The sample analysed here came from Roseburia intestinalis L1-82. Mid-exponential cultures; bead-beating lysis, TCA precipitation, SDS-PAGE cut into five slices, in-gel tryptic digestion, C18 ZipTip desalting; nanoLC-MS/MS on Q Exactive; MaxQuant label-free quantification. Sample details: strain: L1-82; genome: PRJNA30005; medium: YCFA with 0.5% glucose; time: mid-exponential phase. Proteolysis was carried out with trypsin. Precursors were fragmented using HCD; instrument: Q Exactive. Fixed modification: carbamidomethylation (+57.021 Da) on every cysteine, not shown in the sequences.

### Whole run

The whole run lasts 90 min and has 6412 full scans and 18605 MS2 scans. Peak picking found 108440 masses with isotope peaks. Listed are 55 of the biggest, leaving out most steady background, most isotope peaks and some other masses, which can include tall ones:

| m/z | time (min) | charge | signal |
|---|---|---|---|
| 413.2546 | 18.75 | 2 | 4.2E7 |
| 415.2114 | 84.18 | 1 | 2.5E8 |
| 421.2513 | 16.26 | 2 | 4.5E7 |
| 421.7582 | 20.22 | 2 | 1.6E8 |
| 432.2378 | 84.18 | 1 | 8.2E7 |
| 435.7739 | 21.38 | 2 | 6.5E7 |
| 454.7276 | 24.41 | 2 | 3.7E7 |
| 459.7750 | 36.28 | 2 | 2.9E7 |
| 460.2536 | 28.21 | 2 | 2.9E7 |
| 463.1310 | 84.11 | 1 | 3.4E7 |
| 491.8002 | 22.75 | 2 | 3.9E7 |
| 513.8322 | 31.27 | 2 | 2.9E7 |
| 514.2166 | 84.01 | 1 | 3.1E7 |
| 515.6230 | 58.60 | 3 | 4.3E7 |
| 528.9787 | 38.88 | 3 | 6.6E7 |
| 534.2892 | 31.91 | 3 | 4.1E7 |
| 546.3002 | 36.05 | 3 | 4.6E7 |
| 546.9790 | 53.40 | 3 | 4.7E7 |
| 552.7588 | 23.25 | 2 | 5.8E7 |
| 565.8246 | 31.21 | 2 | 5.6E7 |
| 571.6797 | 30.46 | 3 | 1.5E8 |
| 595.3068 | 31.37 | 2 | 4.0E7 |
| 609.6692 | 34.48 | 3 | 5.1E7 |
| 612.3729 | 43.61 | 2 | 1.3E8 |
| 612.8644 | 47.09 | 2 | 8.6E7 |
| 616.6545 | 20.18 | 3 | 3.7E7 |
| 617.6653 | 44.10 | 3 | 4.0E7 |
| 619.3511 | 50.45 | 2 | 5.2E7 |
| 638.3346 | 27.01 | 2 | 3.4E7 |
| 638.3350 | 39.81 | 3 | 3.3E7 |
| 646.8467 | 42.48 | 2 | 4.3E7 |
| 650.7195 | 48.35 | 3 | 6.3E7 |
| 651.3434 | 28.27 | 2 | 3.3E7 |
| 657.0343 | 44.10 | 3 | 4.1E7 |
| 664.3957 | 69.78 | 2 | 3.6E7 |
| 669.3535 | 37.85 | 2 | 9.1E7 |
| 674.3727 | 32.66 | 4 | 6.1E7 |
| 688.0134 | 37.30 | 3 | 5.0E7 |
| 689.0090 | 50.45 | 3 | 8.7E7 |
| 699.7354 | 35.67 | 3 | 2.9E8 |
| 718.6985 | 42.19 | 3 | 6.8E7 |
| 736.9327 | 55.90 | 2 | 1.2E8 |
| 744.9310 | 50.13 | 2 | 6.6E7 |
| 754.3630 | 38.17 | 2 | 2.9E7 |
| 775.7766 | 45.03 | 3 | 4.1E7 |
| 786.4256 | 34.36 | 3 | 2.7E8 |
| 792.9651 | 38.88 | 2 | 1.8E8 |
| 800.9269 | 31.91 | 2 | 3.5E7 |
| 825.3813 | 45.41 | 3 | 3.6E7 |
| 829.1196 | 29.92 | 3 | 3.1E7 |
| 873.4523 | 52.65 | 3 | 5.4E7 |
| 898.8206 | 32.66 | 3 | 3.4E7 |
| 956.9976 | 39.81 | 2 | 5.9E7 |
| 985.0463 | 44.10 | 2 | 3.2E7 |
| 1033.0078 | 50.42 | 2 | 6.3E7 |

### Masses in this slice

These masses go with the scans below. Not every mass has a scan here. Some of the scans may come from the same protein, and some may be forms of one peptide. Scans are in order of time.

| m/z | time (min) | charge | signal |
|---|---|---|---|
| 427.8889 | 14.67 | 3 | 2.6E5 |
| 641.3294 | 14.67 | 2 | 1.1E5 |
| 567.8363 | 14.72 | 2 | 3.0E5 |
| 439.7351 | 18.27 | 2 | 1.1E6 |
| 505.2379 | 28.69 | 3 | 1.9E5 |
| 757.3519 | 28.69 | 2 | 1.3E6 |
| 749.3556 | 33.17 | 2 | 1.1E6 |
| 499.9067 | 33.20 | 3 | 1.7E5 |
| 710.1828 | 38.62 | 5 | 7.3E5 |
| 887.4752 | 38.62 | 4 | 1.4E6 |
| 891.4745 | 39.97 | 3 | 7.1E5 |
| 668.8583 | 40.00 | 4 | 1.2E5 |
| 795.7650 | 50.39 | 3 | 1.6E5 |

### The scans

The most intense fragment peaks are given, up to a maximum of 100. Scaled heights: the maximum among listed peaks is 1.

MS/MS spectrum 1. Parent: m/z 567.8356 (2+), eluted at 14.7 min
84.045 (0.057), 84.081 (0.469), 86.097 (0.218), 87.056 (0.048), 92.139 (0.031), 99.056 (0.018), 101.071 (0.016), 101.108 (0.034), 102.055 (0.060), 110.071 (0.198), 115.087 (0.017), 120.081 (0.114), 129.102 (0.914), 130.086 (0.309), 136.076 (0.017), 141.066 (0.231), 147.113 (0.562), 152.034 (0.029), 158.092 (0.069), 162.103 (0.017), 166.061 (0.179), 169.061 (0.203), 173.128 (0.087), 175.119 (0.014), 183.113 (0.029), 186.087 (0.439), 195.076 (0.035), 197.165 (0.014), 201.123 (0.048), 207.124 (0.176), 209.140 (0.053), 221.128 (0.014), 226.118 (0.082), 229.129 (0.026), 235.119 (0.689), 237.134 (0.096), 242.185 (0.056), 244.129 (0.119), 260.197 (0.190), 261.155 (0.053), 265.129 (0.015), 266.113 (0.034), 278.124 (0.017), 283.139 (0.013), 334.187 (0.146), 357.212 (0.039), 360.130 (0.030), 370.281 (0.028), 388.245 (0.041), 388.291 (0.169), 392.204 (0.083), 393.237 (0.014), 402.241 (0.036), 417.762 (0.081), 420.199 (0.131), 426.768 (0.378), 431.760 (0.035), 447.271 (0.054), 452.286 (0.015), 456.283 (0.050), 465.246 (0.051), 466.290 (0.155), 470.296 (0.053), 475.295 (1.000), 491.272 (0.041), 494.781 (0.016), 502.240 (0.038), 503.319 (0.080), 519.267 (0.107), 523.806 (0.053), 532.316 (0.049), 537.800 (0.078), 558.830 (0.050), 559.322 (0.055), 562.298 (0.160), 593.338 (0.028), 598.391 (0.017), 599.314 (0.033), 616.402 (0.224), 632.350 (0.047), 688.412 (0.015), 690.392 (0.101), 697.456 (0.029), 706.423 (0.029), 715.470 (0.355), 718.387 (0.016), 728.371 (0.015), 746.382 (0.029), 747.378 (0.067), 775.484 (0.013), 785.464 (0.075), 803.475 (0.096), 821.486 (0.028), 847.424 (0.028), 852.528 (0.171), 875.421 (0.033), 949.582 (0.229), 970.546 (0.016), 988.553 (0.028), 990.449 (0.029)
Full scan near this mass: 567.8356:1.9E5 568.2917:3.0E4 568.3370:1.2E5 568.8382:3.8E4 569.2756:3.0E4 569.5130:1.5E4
Assignments:
147.113: y1
260.197: y2
388.291: y3
503.319: y4
616.402: y5
715.470: y6
852.528: y7
426.768: y7(2+)
949.582: y8
475.295: y8(2+)
532.316: y9(2+)
186.087: b2
283.139: b3
420.199: b4
519.267: b5
632.350: b6
747.378: b7
988.553: b9
494.781: b9(2+)
129.102: y1-18
130.086: y1-17
242.185: y2-18
370.281: y3-18
598.391: y5-18
697.456: y6-18
417.762: y7-18(2+)
466.290: y8-18(2+)
523.806: y9-17(2+)
169.061: b2-17
265.129: b3-18
266.113: b3-17
502.240: b5-17
970.546: b9-18
158.092: a2
392.204: a4
491.272: a5
558.830: parent-18(2+)
559.322: parent-17(2+)
207.124: internal-PH-28
209.140: internal-HV-28
235.119: internal-PH
237.134: internal-HV
244.129: internal-DK
334.187: internal-PHV
357.212: internal-LDK
447.271: internal-PHVL
456.283: internal-VLDK
465.246: internal-HVLD
470.296: internal-LDKL
562.298: internal-PHVLD
690.392: internal-PHVLDK
84.081: imm(K-17)
86.097: imm(L/I)
87.056: imm(N)
101.108: imm(K)
110.071: imm(H)
Assignment: ANPHVLDKLK (99%)

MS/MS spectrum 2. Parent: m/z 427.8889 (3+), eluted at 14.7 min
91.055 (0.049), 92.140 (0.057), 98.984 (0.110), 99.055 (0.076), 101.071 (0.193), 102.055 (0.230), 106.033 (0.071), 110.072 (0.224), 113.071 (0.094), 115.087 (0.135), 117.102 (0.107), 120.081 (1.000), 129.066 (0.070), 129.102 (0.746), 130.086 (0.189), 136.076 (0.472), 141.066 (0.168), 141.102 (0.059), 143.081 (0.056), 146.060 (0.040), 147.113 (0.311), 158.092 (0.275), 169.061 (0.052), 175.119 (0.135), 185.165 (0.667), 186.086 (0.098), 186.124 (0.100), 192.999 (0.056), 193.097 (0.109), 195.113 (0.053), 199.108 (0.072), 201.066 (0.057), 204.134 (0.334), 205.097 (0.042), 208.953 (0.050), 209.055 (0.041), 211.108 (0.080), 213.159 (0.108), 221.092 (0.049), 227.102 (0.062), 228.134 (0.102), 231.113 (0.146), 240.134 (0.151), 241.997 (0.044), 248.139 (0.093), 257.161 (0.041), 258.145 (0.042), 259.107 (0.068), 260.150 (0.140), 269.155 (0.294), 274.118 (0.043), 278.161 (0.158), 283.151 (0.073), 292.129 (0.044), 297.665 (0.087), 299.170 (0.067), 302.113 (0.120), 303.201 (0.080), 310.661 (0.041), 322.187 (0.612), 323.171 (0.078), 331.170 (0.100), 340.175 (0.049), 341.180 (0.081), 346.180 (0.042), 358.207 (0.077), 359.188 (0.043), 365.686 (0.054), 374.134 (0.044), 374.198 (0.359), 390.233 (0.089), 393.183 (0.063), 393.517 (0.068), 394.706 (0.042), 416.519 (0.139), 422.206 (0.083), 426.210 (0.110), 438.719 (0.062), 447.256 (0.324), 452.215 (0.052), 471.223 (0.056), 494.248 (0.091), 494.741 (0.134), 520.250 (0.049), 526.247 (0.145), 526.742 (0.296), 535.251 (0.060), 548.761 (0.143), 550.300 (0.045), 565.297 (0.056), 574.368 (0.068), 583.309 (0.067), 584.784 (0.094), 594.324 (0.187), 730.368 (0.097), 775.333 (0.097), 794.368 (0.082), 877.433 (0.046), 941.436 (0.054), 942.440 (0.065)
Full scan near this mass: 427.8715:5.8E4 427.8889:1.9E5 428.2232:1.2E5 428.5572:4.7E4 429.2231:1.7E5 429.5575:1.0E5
Assignments:
147.113: y1
422.206: y3
550.300: y4
340.175: y5(2+)
794.368: y6
941.436: y7
471.223: y7(2+)
535.251: y8(2+)
584.784: y9(2+)
213.159: b2
129.102: y1-18
130.086: y1-17
257.161: y2-18
258.145: y2-17
358.207: y3-64
331.170: y5-18(2+)
730.368: y6-64
877.433: y7-64
526.247: y8-18(2+)
526.742: y8-17(2+)
185.165: a2
101.071: imm(Q)
102.055: imm(E)
120.081: imm(F)
Assignment: LVQFDEKM[Oxidation]QK (99%)

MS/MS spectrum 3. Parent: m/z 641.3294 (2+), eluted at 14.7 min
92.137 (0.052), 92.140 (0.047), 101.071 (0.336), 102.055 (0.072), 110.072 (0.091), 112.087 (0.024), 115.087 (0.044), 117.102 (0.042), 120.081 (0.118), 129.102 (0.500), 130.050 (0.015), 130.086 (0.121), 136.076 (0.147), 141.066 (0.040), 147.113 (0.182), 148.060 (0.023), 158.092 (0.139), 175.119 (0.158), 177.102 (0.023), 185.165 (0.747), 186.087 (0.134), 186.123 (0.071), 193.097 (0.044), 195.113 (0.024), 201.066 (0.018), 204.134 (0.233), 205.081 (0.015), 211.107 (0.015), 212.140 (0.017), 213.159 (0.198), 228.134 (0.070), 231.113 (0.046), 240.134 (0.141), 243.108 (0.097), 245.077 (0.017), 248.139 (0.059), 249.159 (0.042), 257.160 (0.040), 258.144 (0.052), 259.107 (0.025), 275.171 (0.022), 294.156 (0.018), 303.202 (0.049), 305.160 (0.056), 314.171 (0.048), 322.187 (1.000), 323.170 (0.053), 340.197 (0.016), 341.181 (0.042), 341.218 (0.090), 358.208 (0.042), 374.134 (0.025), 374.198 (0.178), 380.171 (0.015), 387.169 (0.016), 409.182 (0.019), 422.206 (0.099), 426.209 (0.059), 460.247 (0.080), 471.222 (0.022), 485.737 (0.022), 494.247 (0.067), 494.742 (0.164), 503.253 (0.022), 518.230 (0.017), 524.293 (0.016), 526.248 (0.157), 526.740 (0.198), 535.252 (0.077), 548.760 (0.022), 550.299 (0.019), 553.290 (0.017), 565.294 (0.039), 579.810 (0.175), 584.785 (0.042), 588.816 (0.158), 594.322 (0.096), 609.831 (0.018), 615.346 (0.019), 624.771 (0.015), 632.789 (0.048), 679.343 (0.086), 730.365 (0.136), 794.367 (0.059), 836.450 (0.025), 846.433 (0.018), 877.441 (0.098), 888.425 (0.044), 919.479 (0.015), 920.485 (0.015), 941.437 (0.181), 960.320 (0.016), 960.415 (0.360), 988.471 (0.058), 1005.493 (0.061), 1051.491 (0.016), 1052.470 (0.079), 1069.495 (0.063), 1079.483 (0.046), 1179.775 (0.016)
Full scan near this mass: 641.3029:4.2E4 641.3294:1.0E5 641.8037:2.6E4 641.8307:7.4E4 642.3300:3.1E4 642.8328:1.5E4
Same neutral mass as scan 2, at another charge and at about the same time. Recurring here: that scan's y1, y3, y4, y6, y7, y7(2+), y8(2+) and y9(2+).
Assignments:
147.113: y1
275.171: y2
422.206: y3
550.299: y4
679.343: y5
794.367: y6
941.437: y7
471.222: y7(2+)
1069.495: y8
535.252: y8(2+)
584.785: y9(2+)
213.159: b2
341.218: b3
129.102: y1-18
130.086: y1-17
257.160: y2-18
258.144: y2-17
358.208: y3-64
615.346: y5-64
877.441: y7-64
1005.493: y8-64
1051.491: y8-18
1052.470: y8-17
503.253: y8-64(2+)
526.248: y8-18(2+)
526.740: y8-17(2+)
185.165: a2
101.071: imm(Q)
102.055: imm(E)
120.081: imm(F)
Assignment: LVQFDEKM[Oxidation]QK (99%)

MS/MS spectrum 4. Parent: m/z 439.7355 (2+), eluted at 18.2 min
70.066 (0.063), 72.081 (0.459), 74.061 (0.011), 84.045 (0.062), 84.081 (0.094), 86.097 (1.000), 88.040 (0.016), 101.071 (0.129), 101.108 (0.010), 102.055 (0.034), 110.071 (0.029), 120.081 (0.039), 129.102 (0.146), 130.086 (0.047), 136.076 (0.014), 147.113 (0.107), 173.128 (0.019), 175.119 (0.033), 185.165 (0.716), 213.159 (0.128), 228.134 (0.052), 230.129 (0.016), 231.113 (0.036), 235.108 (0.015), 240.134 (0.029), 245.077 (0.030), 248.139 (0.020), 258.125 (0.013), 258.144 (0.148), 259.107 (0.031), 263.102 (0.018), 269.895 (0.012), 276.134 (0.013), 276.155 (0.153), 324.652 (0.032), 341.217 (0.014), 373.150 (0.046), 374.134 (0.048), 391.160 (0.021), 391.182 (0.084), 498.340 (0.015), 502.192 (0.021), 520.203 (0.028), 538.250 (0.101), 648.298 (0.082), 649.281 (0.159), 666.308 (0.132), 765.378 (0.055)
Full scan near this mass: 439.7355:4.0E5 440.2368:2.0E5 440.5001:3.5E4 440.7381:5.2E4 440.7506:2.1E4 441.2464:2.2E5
Relative to scan 3, the neutral mass is about 403.19 Da lighter. Recurring here: scan 3's b2, b3 and y1. Shifted by that mass: that scan's y5 to 276.155 (y2 here), y6 to 391.182 (y3 here), y7 to 538.250 (y4 here), y8 to 666.308 (y5 here).
Assignments:
147.113: y1
276.155: y2
391.182: y3
538.250: y4
666.308: y5
765.378: y6
213.159: b2
341.217: b3
129.102: y1-18
130.086: y1-17
258.144: y2-18
648.298: y5-18
649.281: y5-17
324.652: y5-18(2+)
185.165: a2
228.134: internal-VQ
235.108: internal-FD-28
245.077: internal-DE
248.139: internal-QF-28
263.102: internal-FD
276.134: internal-QF
391.160: internal-QFD
520.203: internal-QFDE
72.081: imm(V)
84.045: imm(E-18)
84.081: imm(K-17)
86.097: imm(L/I)
88.040: imm(D)
101.071: imm(Q)
101.108: imm(K)
102.055: imm(E)
120.081: imm(F)
Assignment: LVQFDEK (99%)

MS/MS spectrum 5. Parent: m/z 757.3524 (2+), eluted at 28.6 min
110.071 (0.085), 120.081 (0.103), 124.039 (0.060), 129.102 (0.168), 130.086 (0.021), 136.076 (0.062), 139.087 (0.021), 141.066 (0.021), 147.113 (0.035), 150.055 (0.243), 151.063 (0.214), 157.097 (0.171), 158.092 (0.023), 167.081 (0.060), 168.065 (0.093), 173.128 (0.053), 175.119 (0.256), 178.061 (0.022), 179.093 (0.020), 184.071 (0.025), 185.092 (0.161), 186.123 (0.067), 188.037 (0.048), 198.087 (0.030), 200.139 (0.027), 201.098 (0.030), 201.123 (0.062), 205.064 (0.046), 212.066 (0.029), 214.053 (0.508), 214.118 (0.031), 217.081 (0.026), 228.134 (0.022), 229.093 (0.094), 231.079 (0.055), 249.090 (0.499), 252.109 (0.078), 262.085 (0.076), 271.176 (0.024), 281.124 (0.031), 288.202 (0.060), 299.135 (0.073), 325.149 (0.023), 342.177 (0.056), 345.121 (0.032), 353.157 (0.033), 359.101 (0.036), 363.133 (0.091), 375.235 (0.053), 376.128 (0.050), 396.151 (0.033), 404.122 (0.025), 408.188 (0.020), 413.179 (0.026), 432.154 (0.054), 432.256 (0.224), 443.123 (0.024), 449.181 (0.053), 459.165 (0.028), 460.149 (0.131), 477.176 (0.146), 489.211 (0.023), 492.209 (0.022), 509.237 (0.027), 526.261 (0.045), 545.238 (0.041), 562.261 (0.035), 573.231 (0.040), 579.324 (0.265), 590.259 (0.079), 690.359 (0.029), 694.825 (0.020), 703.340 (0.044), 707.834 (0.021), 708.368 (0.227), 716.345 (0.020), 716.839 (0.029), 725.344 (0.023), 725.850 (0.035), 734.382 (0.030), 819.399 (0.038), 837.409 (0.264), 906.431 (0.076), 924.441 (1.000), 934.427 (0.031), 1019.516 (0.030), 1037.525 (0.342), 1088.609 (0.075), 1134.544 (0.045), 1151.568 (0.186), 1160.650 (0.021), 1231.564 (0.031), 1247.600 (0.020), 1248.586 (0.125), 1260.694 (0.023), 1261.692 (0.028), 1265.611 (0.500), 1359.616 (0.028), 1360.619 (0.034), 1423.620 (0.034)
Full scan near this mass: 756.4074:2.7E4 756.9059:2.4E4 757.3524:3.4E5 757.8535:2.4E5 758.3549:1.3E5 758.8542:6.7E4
Assignments:
175.119: y1
288.202: y2
375.235: y3
432.256: y4
579.324: y5
708.368: y6
837.409: y7
924.441: y8
1037.525: y9
1151.568: y10
1265.611: y11
249.090: b2
363.133: b3
477.176: b4
590.259: b5
158.092: y1-17
271.176: y2-17
690.359: y6-18
819.399: y7-18
906.431: y8-18
1019.516: y9-18
1134.544: y10-17
1247.600: y11-18
1248.586: y11-17
185.092: b2-64
231.079: b2-18
299.135: b3-64
345.121: b3-18
413.179: b4-64
459.165: b4-18
460.149: b4-17
526.261: b5-64
573.231: b5-17
449.181: a4
562.261: a5
173.128: internal-LS-28
200.139: internal-NL-28
201.098: internal-NN-28
201.123: internal-LS
217.081: internal-SE
228.134: internal-NL
229.093: internal-NN
262.085: internal-M[Oxidation]N
342.177: internal-NNL
376.128: internal-M[Oxidation]NN
489.211: internal-M[Oxidation]NNL
120.081: imm(F)
Assignment: TM[Oxidation]NNLSEEFGSIR (99%)

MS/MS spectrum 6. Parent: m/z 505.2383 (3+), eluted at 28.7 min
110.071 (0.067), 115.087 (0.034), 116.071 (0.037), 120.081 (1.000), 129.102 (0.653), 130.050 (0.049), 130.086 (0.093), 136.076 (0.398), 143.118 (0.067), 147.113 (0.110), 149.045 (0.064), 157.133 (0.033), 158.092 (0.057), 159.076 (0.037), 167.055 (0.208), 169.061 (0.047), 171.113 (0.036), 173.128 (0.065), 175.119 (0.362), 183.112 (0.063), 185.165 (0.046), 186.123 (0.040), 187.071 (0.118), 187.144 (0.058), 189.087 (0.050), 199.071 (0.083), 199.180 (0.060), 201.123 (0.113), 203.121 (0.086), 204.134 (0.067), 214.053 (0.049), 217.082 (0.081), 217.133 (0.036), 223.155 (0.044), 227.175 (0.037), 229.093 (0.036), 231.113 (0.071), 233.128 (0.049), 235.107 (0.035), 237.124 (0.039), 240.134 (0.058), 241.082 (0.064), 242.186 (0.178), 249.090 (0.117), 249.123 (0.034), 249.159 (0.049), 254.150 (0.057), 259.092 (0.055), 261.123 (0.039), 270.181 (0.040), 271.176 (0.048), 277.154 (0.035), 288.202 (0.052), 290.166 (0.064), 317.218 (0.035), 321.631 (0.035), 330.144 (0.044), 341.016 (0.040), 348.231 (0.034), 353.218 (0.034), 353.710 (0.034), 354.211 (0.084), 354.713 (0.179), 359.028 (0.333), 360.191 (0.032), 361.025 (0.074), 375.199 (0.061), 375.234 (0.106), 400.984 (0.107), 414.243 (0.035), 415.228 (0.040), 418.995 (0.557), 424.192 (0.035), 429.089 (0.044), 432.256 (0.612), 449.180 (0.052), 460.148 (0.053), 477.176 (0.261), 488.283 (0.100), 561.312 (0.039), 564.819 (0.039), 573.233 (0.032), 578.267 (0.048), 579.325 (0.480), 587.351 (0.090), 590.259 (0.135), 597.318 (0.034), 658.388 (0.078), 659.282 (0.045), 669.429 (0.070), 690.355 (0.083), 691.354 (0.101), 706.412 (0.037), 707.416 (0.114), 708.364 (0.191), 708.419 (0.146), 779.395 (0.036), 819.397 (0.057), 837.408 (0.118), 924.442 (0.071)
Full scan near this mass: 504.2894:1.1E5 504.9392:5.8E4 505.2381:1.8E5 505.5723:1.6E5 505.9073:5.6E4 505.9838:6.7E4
The same neutral mass as scan 5, at another charge and at about the same time. Shared peaks include that scan's y1, y2, y3, y4, y5, y6, y7 and y8.
Assignments:
175.119: y1
288.202: y2
375.234: y3
432.256: y4
579.325: y5
290.166: y5(2+)
708.364: y6
837.408: y7
924.442: y8
249.090: b2
477.176: b4
590.259: b5
158.092: y1-17
271.176: y2-17
414.243: y4-18
415.228: y4-17
561.312: y5-18
690.355: y6-18
819.397: y7-18
460.148: b4-17
573.233: b5-17
659.282: b6-18
449.180: a4
120.081: imm(F)
Assignment: TM[Oxidation]NNLSEEFGSIR (99%)

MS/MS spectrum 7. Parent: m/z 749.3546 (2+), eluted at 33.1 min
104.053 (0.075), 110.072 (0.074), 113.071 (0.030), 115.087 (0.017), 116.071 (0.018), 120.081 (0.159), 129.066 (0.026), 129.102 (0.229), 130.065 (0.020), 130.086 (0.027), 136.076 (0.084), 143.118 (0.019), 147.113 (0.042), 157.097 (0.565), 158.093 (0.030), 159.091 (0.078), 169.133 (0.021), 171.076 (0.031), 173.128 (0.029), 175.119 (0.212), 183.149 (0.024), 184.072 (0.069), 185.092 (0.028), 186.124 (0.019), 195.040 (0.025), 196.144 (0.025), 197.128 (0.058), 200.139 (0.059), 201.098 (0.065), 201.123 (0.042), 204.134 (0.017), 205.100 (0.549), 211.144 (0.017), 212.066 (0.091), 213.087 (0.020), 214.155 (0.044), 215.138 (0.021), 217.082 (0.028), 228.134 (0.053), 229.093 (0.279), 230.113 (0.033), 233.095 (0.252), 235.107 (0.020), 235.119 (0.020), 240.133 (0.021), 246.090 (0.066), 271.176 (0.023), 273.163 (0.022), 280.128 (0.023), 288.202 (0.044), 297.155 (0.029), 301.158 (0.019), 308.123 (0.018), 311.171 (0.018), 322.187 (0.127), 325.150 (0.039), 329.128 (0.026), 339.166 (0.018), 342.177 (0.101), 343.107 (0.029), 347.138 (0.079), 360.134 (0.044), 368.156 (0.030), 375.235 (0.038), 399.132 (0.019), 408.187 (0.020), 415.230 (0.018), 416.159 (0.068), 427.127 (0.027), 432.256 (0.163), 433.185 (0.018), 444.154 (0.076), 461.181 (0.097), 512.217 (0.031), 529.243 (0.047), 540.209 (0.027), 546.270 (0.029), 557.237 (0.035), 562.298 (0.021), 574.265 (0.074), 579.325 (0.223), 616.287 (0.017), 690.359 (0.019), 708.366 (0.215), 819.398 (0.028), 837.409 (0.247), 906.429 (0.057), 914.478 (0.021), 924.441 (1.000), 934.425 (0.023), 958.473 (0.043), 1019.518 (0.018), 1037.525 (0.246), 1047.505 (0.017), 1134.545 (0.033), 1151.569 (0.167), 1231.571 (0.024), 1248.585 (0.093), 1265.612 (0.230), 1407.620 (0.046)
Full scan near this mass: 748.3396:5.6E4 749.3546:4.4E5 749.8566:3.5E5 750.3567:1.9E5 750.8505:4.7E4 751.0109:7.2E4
Against scan 5, the neutral mass is about 16.00 Da lighter. Recurring here: scan 5's y4, y5, y6, y7, y8, y9, y10 and y11. Shifted by that mass: scan 5's b2 to 233.095, b3 to 347.138, b4 to 461.181, b5 to 574.265.
Assignments:
175.119: y1
288.202: y2
375.235: y3
432.256: y4
579.325: y5
708.366: y6
837.409: y7
924.441: y8
1037.525: y9
1151.569: y10
1265.612: y11
233.095: b2
347.138: b3
461.181: b4
574.265: b5
158.093: y1-17
271.176: y2-17
415.230: y4-17
562.298: y5-17
690.359: y6-18
819.398: y7-18
906.429: y8-18
1019.518: y9-18
1134.545: y10-17
1248.585: y11-17
329.128: b3-18
444.154: b4-17
557.237: b5-17
205.100: a2
433.185: a4
546.270: a5
173.128: internal-LS-28
200.139: internal-NL-28
201.098: internal-NN-28
201.123: internal-LS
217.082: internal-SE
228.134: internal-NL
229.093: internal-NN
246.090: internal-MN
342.177: internal-NNL
360.134: internal-MNN
104.053: imm(M)
120.081: imm(F)
Assignment: TMNNLSEEFGSIR (99%)

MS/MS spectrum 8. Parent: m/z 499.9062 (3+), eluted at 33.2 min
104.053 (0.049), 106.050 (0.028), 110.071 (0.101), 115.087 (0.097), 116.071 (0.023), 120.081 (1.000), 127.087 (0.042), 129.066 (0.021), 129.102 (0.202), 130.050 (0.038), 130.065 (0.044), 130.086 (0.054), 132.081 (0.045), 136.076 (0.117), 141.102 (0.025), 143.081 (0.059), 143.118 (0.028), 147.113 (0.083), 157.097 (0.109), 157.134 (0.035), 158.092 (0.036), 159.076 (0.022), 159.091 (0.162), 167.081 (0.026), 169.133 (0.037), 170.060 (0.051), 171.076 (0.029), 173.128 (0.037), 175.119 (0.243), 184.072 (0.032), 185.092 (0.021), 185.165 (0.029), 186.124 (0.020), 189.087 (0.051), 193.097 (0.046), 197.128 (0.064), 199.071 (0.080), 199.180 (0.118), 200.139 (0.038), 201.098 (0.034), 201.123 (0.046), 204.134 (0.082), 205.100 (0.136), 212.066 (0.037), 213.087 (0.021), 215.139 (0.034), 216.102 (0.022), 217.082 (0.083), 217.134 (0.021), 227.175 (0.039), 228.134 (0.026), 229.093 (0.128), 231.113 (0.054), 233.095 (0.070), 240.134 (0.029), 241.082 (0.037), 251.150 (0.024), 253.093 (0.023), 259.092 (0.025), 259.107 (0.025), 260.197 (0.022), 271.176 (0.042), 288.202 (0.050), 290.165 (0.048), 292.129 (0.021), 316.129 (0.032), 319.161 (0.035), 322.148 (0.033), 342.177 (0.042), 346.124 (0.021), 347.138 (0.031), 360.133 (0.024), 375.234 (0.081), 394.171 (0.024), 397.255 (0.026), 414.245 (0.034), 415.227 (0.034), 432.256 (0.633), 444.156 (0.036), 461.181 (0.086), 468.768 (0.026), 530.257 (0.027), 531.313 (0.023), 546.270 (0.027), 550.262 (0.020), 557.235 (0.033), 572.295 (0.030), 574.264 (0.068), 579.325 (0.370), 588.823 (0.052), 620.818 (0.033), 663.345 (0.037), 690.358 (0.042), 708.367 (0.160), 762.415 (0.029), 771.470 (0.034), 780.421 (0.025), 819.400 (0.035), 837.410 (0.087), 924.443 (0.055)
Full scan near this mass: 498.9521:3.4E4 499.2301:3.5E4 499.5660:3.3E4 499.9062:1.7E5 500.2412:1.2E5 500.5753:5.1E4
The same neutral mass as scan 7, in a different charge state and at about the same time. Recurring here: scan 7's y1, y2, y3, y4, y5, y6, y7 and y8.
Assignments:
175.119: y1
288.202: y2
375.234: y3
432.256: y4
579.325: y5
290.165: y5(2+)
708.367: y6
837.410: y7
924.443: y8
233.095: b2
347.138: b3
461.181: b4
574.264: b5
158.092: y1-17
271.176: y2-17
414.245: y4-18
415.227: y4-17
690.358: y6-18
819.400: y7-18
444.156: b4-17
557.235: b5-17
205.100: a2
546.270: a5
173.128: internal-LS-28
189.087: internal-SE-28
199.071: internal-SE-18
200.139: internal-NL-28
201.098: internal-NN-28
201.123: internal-LS
217.082: internal-SE
228.134: internal-NL
229.093: internal-NN
241.082: internal-EE-18
259.092: internal-EE
292.129: internal-FGS
342.177: internal-NNL
346.124: internal-SEE
360.133: internal-MNN
104.053: imm(M)
120.081: imm(F)
Assignment: TMNNLSEEFGSIR (99%)

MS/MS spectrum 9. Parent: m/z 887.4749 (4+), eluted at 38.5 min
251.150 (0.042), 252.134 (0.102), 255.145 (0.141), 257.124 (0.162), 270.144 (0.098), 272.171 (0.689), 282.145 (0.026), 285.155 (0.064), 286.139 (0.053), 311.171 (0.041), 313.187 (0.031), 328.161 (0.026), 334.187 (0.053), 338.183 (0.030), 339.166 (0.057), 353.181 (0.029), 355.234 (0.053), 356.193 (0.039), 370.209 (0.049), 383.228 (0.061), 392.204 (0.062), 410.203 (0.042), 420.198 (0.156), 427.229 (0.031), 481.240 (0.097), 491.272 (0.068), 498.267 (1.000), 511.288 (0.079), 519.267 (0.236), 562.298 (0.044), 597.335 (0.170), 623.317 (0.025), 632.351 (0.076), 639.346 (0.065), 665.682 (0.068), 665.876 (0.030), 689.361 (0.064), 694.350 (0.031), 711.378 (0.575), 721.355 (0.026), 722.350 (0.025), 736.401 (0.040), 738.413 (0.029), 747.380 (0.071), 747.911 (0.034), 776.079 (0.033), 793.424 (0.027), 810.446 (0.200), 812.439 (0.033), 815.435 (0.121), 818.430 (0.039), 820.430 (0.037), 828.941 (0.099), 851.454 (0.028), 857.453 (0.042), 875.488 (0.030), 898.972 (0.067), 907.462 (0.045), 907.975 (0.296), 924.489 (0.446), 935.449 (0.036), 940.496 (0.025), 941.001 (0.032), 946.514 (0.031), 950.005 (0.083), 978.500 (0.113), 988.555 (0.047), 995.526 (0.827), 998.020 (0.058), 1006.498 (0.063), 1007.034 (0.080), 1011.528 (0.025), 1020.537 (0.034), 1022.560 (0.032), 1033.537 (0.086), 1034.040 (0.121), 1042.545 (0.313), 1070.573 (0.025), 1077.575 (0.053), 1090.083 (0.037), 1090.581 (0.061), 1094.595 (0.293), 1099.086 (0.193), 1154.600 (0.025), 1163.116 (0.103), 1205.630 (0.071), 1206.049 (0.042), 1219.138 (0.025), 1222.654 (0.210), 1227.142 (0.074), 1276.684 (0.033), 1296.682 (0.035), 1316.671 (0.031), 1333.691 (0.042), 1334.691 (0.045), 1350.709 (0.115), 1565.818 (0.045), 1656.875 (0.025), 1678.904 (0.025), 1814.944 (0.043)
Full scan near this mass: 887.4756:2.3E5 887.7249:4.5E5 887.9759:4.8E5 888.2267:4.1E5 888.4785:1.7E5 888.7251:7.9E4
Against scan 1, the neutral mass is about 2412.21 Da heavier. Recurring here: scan 1's b4, b5, b6, b7 and b9.
Assignments:
272.171: y2
498.267: y4
597.335: y5
711.378: y6
356.193: y6(2+)
810.446: y7
924.489: y8
995.526: y9
1094.595: y10
1222.654: y11
1350.709: y12
420.198: b4
519.267: b5
632.351: b6
747.380: b7
988.555: b9
665.876: b12(2+)
1656.875: b14
828.941: b14(2+)
857.453: b15(2+)
1814.944: b16
907.975: b16(2+)
1007.034: b18(2+)
1042.545: b19(2+)
1099.086: b20(2+)
1163.116: b21(2+)
1227.142: b22(2+)
1276.684: b23(2+)
851.454: b23(3+)
481.240: y4-17
694.350: y6-17
793.424: y7-17
907.462: y8-17
978.500: y9-17
1077.575: y10-17
1205.630: y11-17
1333.691: y12-17
820.430: b14-17(2+)
898.972: b16-18(2+)
998.020: b18-18(2+)
1033.537: b19-18(2+)
1034.040: b19-17(2+)
1090.083: b20-18(2+)
1090.581: b20-17(2+)
1154.600: b21-17(2+)
255.145: a3
392.204: a4
491.272: a5
252.134: internal-PTA-18
257.124: internal-QQ
270.144: internal-PTA
285.155: internal-VAN
311.171: internal-NVP
313.187: internal-AIQ
328.161: internal-NVN
334.187: internal-PHV
370.209: internal-IQQ
383.228: internal-PTAI
427.229: internal-QQVA
511.288: internal-PTAIQ
562.298: internal-PHVLD
639.346: internal-PTAIQQ
1334.691: y12-17+i
Assignment: ANPHVLDKLKVDYYGTPTAIQQVANVNVPEPR (99%)

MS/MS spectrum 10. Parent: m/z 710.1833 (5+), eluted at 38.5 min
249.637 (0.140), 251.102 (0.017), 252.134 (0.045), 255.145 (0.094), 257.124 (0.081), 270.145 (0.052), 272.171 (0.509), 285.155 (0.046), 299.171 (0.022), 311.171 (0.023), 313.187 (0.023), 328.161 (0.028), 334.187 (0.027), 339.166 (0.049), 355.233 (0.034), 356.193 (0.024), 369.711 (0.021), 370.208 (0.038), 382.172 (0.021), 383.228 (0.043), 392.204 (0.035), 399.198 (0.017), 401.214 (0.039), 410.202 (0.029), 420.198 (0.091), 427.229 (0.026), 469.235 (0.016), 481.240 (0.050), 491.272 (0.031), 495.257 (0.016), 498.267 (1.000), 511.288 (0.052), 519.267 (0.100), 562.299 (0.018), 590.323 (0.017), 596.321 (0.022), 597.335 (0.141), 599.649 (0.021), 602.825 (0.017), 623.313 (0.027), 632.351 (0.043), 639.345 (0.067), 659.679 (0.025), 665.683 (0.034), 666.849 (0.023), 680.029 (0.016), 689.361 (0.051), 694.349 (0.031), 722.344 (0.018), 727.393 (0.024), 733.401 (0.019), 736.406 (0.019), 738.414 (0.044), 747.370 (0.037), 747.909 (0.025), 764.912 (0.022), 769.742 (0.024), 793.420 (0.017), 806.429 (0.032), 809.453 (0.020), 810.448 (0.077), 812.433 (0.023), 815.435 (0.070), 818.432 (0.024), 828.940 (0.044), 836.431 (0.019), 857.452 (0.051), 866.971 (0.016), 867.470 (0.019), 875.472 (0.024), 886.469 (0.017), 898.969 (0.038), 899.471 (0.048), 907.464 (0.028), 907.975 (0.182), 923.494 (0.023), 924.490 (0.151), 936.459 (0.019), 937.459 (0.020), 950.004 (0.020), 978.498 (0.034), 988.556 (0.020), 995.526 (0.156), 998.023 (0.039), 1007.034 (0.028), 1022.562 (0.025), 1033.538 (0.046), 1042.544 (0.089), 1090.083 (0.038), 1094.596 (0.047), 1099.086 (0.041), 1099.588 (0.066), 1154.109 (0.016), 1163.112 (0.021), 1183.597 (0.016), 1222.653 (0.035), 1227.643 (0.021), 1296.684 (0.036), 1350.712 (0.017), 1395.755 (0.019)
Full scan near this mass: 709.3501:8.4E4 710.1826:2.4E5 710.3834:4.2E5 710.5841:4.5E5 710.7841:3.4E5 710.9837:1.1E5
The same neutral mass as scan 9, at another charge and at about the same time. Shared peaks include scan 9's y5, y6(2+), y7, y8, y9, y10, y11 and y12.
Assignments:
272.171: y2
401.214: y3
498.267: y4
249.637: y4(2+)
597.335: y5
299.171: y5(2+)
356.193: y6(2+)
810.448: y7
924.490: y8
995.526: y9
1094.596: y10
1222.653: y11
1350.712: y12
866.971: y16(2+)
420.198: b4
519.267: b5
632.351: b6
875.472: b8
988.556: b9
828.940: b14(2+)
857.452: b15(2+)
907.975: b16(2+)
1007.034: b18(2+)
1042.544: b19(2+)
1099.086: b20(2+)
1163.112: b21(2+)
481.240: y4-17
694.349: y6-17
793.420: y7-17
907.464: y8-17
978.498: y9-17
602.825: y11-18(2+)
666.849: y12-18(2+)
898.969: b16-18(2+)
998.023: b18-18(2+)
1033.538: b19-18(2+)
1090.083: b20-18(2+)
1154.109: b21-18(2+)
255.145: a3
392.204: a4
491.272: a5
252.134: internal-PTA-18
257.124: internal-QQ
270.145: internal-PTA
285.155: internal-VAN
311.171: internal-NVP
313.187: internal-AIQ
328.161: internal-NVN
334.187: internal-PHV
370.208: internal-IQQ
383.228: internal-PTAI
399.198: internal-ANVN
427.229: internal-QQVA
511.288: internal-PTAIQ
562.299: internal-PHVLD
639.345: internal-PTAIQQ
867.470: y16(2+)+i
899.471: b16-18(2+)+i
1099.588: b20(2+)+i
Assignment: ANPHVLDKLKVDYYGTPTAIQQVANVNVPEPR (99%)

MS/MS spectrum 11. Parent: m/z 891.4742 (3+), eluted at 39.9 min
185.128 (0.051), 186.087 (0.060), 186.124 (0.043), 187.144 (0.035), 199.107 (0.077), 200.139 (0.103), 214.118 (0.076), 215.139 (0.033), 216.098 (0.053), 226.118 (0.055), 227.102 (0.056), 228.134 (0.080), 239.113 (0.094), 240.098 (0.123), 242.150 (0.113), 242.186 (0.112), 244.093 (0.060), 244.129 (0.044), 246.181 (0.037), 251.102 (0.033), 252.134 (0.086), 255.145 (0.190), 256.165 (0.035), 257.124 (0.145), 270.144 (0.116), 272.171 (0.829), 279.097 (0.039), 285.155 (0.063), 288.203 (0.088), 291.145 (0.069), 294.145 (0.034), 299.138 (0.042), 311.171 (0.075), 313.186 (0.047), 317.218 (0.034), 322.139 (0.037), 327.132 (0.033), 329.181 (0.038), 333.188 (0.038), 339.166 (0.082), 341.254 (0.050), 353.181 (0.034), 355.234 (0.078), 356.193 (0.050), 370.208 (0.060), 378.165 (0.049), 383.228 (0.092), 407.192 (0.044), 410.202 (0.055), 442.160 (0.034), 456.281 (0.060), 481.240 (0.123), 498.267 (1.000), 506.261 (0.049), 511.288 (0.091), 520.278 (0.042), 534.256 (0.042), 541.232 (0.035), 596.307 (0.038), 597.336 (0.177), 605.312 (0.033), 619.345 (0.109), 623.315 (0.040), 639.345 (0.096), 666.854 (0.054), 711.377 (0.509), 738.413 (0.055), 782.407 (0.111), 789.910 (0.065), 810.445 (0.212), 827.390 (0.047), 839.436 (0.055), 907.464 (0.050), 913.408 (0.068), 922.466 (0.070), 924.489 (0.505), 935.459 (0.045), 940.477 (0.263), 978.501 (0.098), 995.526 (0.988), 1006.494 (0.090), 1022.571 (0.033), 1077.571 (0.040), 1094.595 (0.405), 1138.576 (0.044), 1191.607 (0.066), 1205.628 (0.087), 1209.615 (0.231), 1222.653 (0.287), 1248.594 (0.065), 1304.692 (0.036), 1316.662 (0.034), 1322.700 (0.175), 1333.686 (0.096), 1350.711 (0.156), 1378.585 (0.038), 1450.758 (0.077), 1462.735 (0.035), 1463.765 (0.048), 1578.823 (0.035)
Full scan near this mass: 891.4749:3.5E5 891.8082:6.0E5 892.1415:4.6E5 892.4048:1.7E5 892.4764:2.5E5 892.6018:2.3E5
Compared with scan 9, the neutral mass is about 874.47 Da lighter. Shared peaks include that scan's y6, y6(2+), y7, y8, y9, y10, y11 and y12. Moved by the same mass, divided by the ion's charge: scan 9's b14 to 782.407 (b6 here), b16 to 940.477 (b8 here), b19(2+) to 605.312 (b11(2+) here), b22(2+) to 789.910 (b14(2+) here).
Assignments:
272.171: y2
498.267: y4
597.336: y5
711.377: y6
356.193: y6(2+)
810.445: y7
924.489: y8
995.526: y9
1094.595: y10
1222.653: y11
1350.711: y12
242.186: b2
341.254: b3
456.281: b4
619.345: b5
782.407: b6
839.436: b7
940.477: b8
1138.576: b10
1209.615: b11
605.312: b11(2+)
1322.700: b12
1450.758: b13
1578.823: b14
789.910: b14(2+)
255.145: y2-17
481.240: y4-17
907.464: y8-17
978.501: y9-17
1077.571: y10-17
1205.628: y11-17
1333.686: y12-17
666.854: y12-18(2+)
922.466: b8-18
1191.607: b11-18
596.307: b11-18(2+)
1304.692: b12-18
185.128: internal-AI
186.087: internal-AN
186.124: internal-NV-28
199.107: internal-TP
200.139: internal-QV-28
214.118: internal-NV
227.102: internal-PE
228.134: internal-QV
242.150: internal-IQ
251.102: internal-DY-28
252.134: internal-PTA-18
257.124: internal-QQ
270.144: internal-PTA
279.097: internal-DY
285.155: internal-VAN
299.138: internal-YY-28
311.171: internal-NVP
313.186: internal-AIQ
322.139: internal-YGT
327.132: internal-YY
370.208: internal-IQQ
378.165: internal-VDY
383.228: internal-PTAI
442.160: internal-DYY
506.261: internal-KVDY
511.288: internal-PTAIQ
541.232: internal-VDYY
639.345: internal-PTAIQQ
Assignment: LKVDYYGTPTAIQQVANVNVPEPR (99%)
Looks chimeric with: DKYIVMDENSKDTVWWNSQEYPNDNHPMSEETWAAVK, 5+, precursor 892.20. Ions: b2 244.129, y2 246.181, y3 317.218, b3 407.192, b4 520.278, y11 1248.594

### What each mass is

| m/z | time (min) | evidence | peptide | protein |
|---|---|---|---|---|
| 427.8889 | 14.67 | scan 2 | LVQFDEKM[Oxidation]QK | frr |
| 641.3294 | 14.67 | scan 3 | LVQFDEKM[Oxidation]QK | frr |
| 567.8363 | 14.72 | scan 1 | ANPHVLDKLK | frr |
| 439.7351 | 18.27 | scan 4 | LVQFDEK | frr |
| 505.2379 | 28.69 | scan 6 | TM[Oxidation]NNLSEEFGSIR | frr |
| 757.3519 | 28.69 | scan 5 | TM[Oxidation]NNLSEEFGSIR | frr |
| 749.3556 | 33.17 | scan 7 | TMNNLSEEFGSIR | frr |
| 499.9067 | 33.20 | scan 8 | TMNNLSEEFGSIR | frr |
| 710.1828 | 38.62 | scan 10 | ANPHVLDKLKVDYYGTPTAIQQVANVNVPEPR | frr |
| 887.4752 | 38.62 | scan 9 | ANPHVLDKLKVDYYGTPTAIQQVANVNVPEPR | frr |
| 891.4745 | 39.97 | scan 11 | LKVDYYGTPTAIQQVANVNVPEPR | frr |
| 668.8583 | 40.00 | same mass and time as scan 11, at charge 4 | LKVDYYGTPTAIQQVANVNVPEPR | frr |
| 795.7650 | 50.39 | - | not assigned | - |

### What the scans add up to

- Scans 1, 2, 3, 4, 5, 6, 7, 8, 9, 10 and 11: 6 peptides of Ribosome-recycling factor (frr, C7GFX6). These scans cover residues 5-27 and 31-62 of its 184 residues.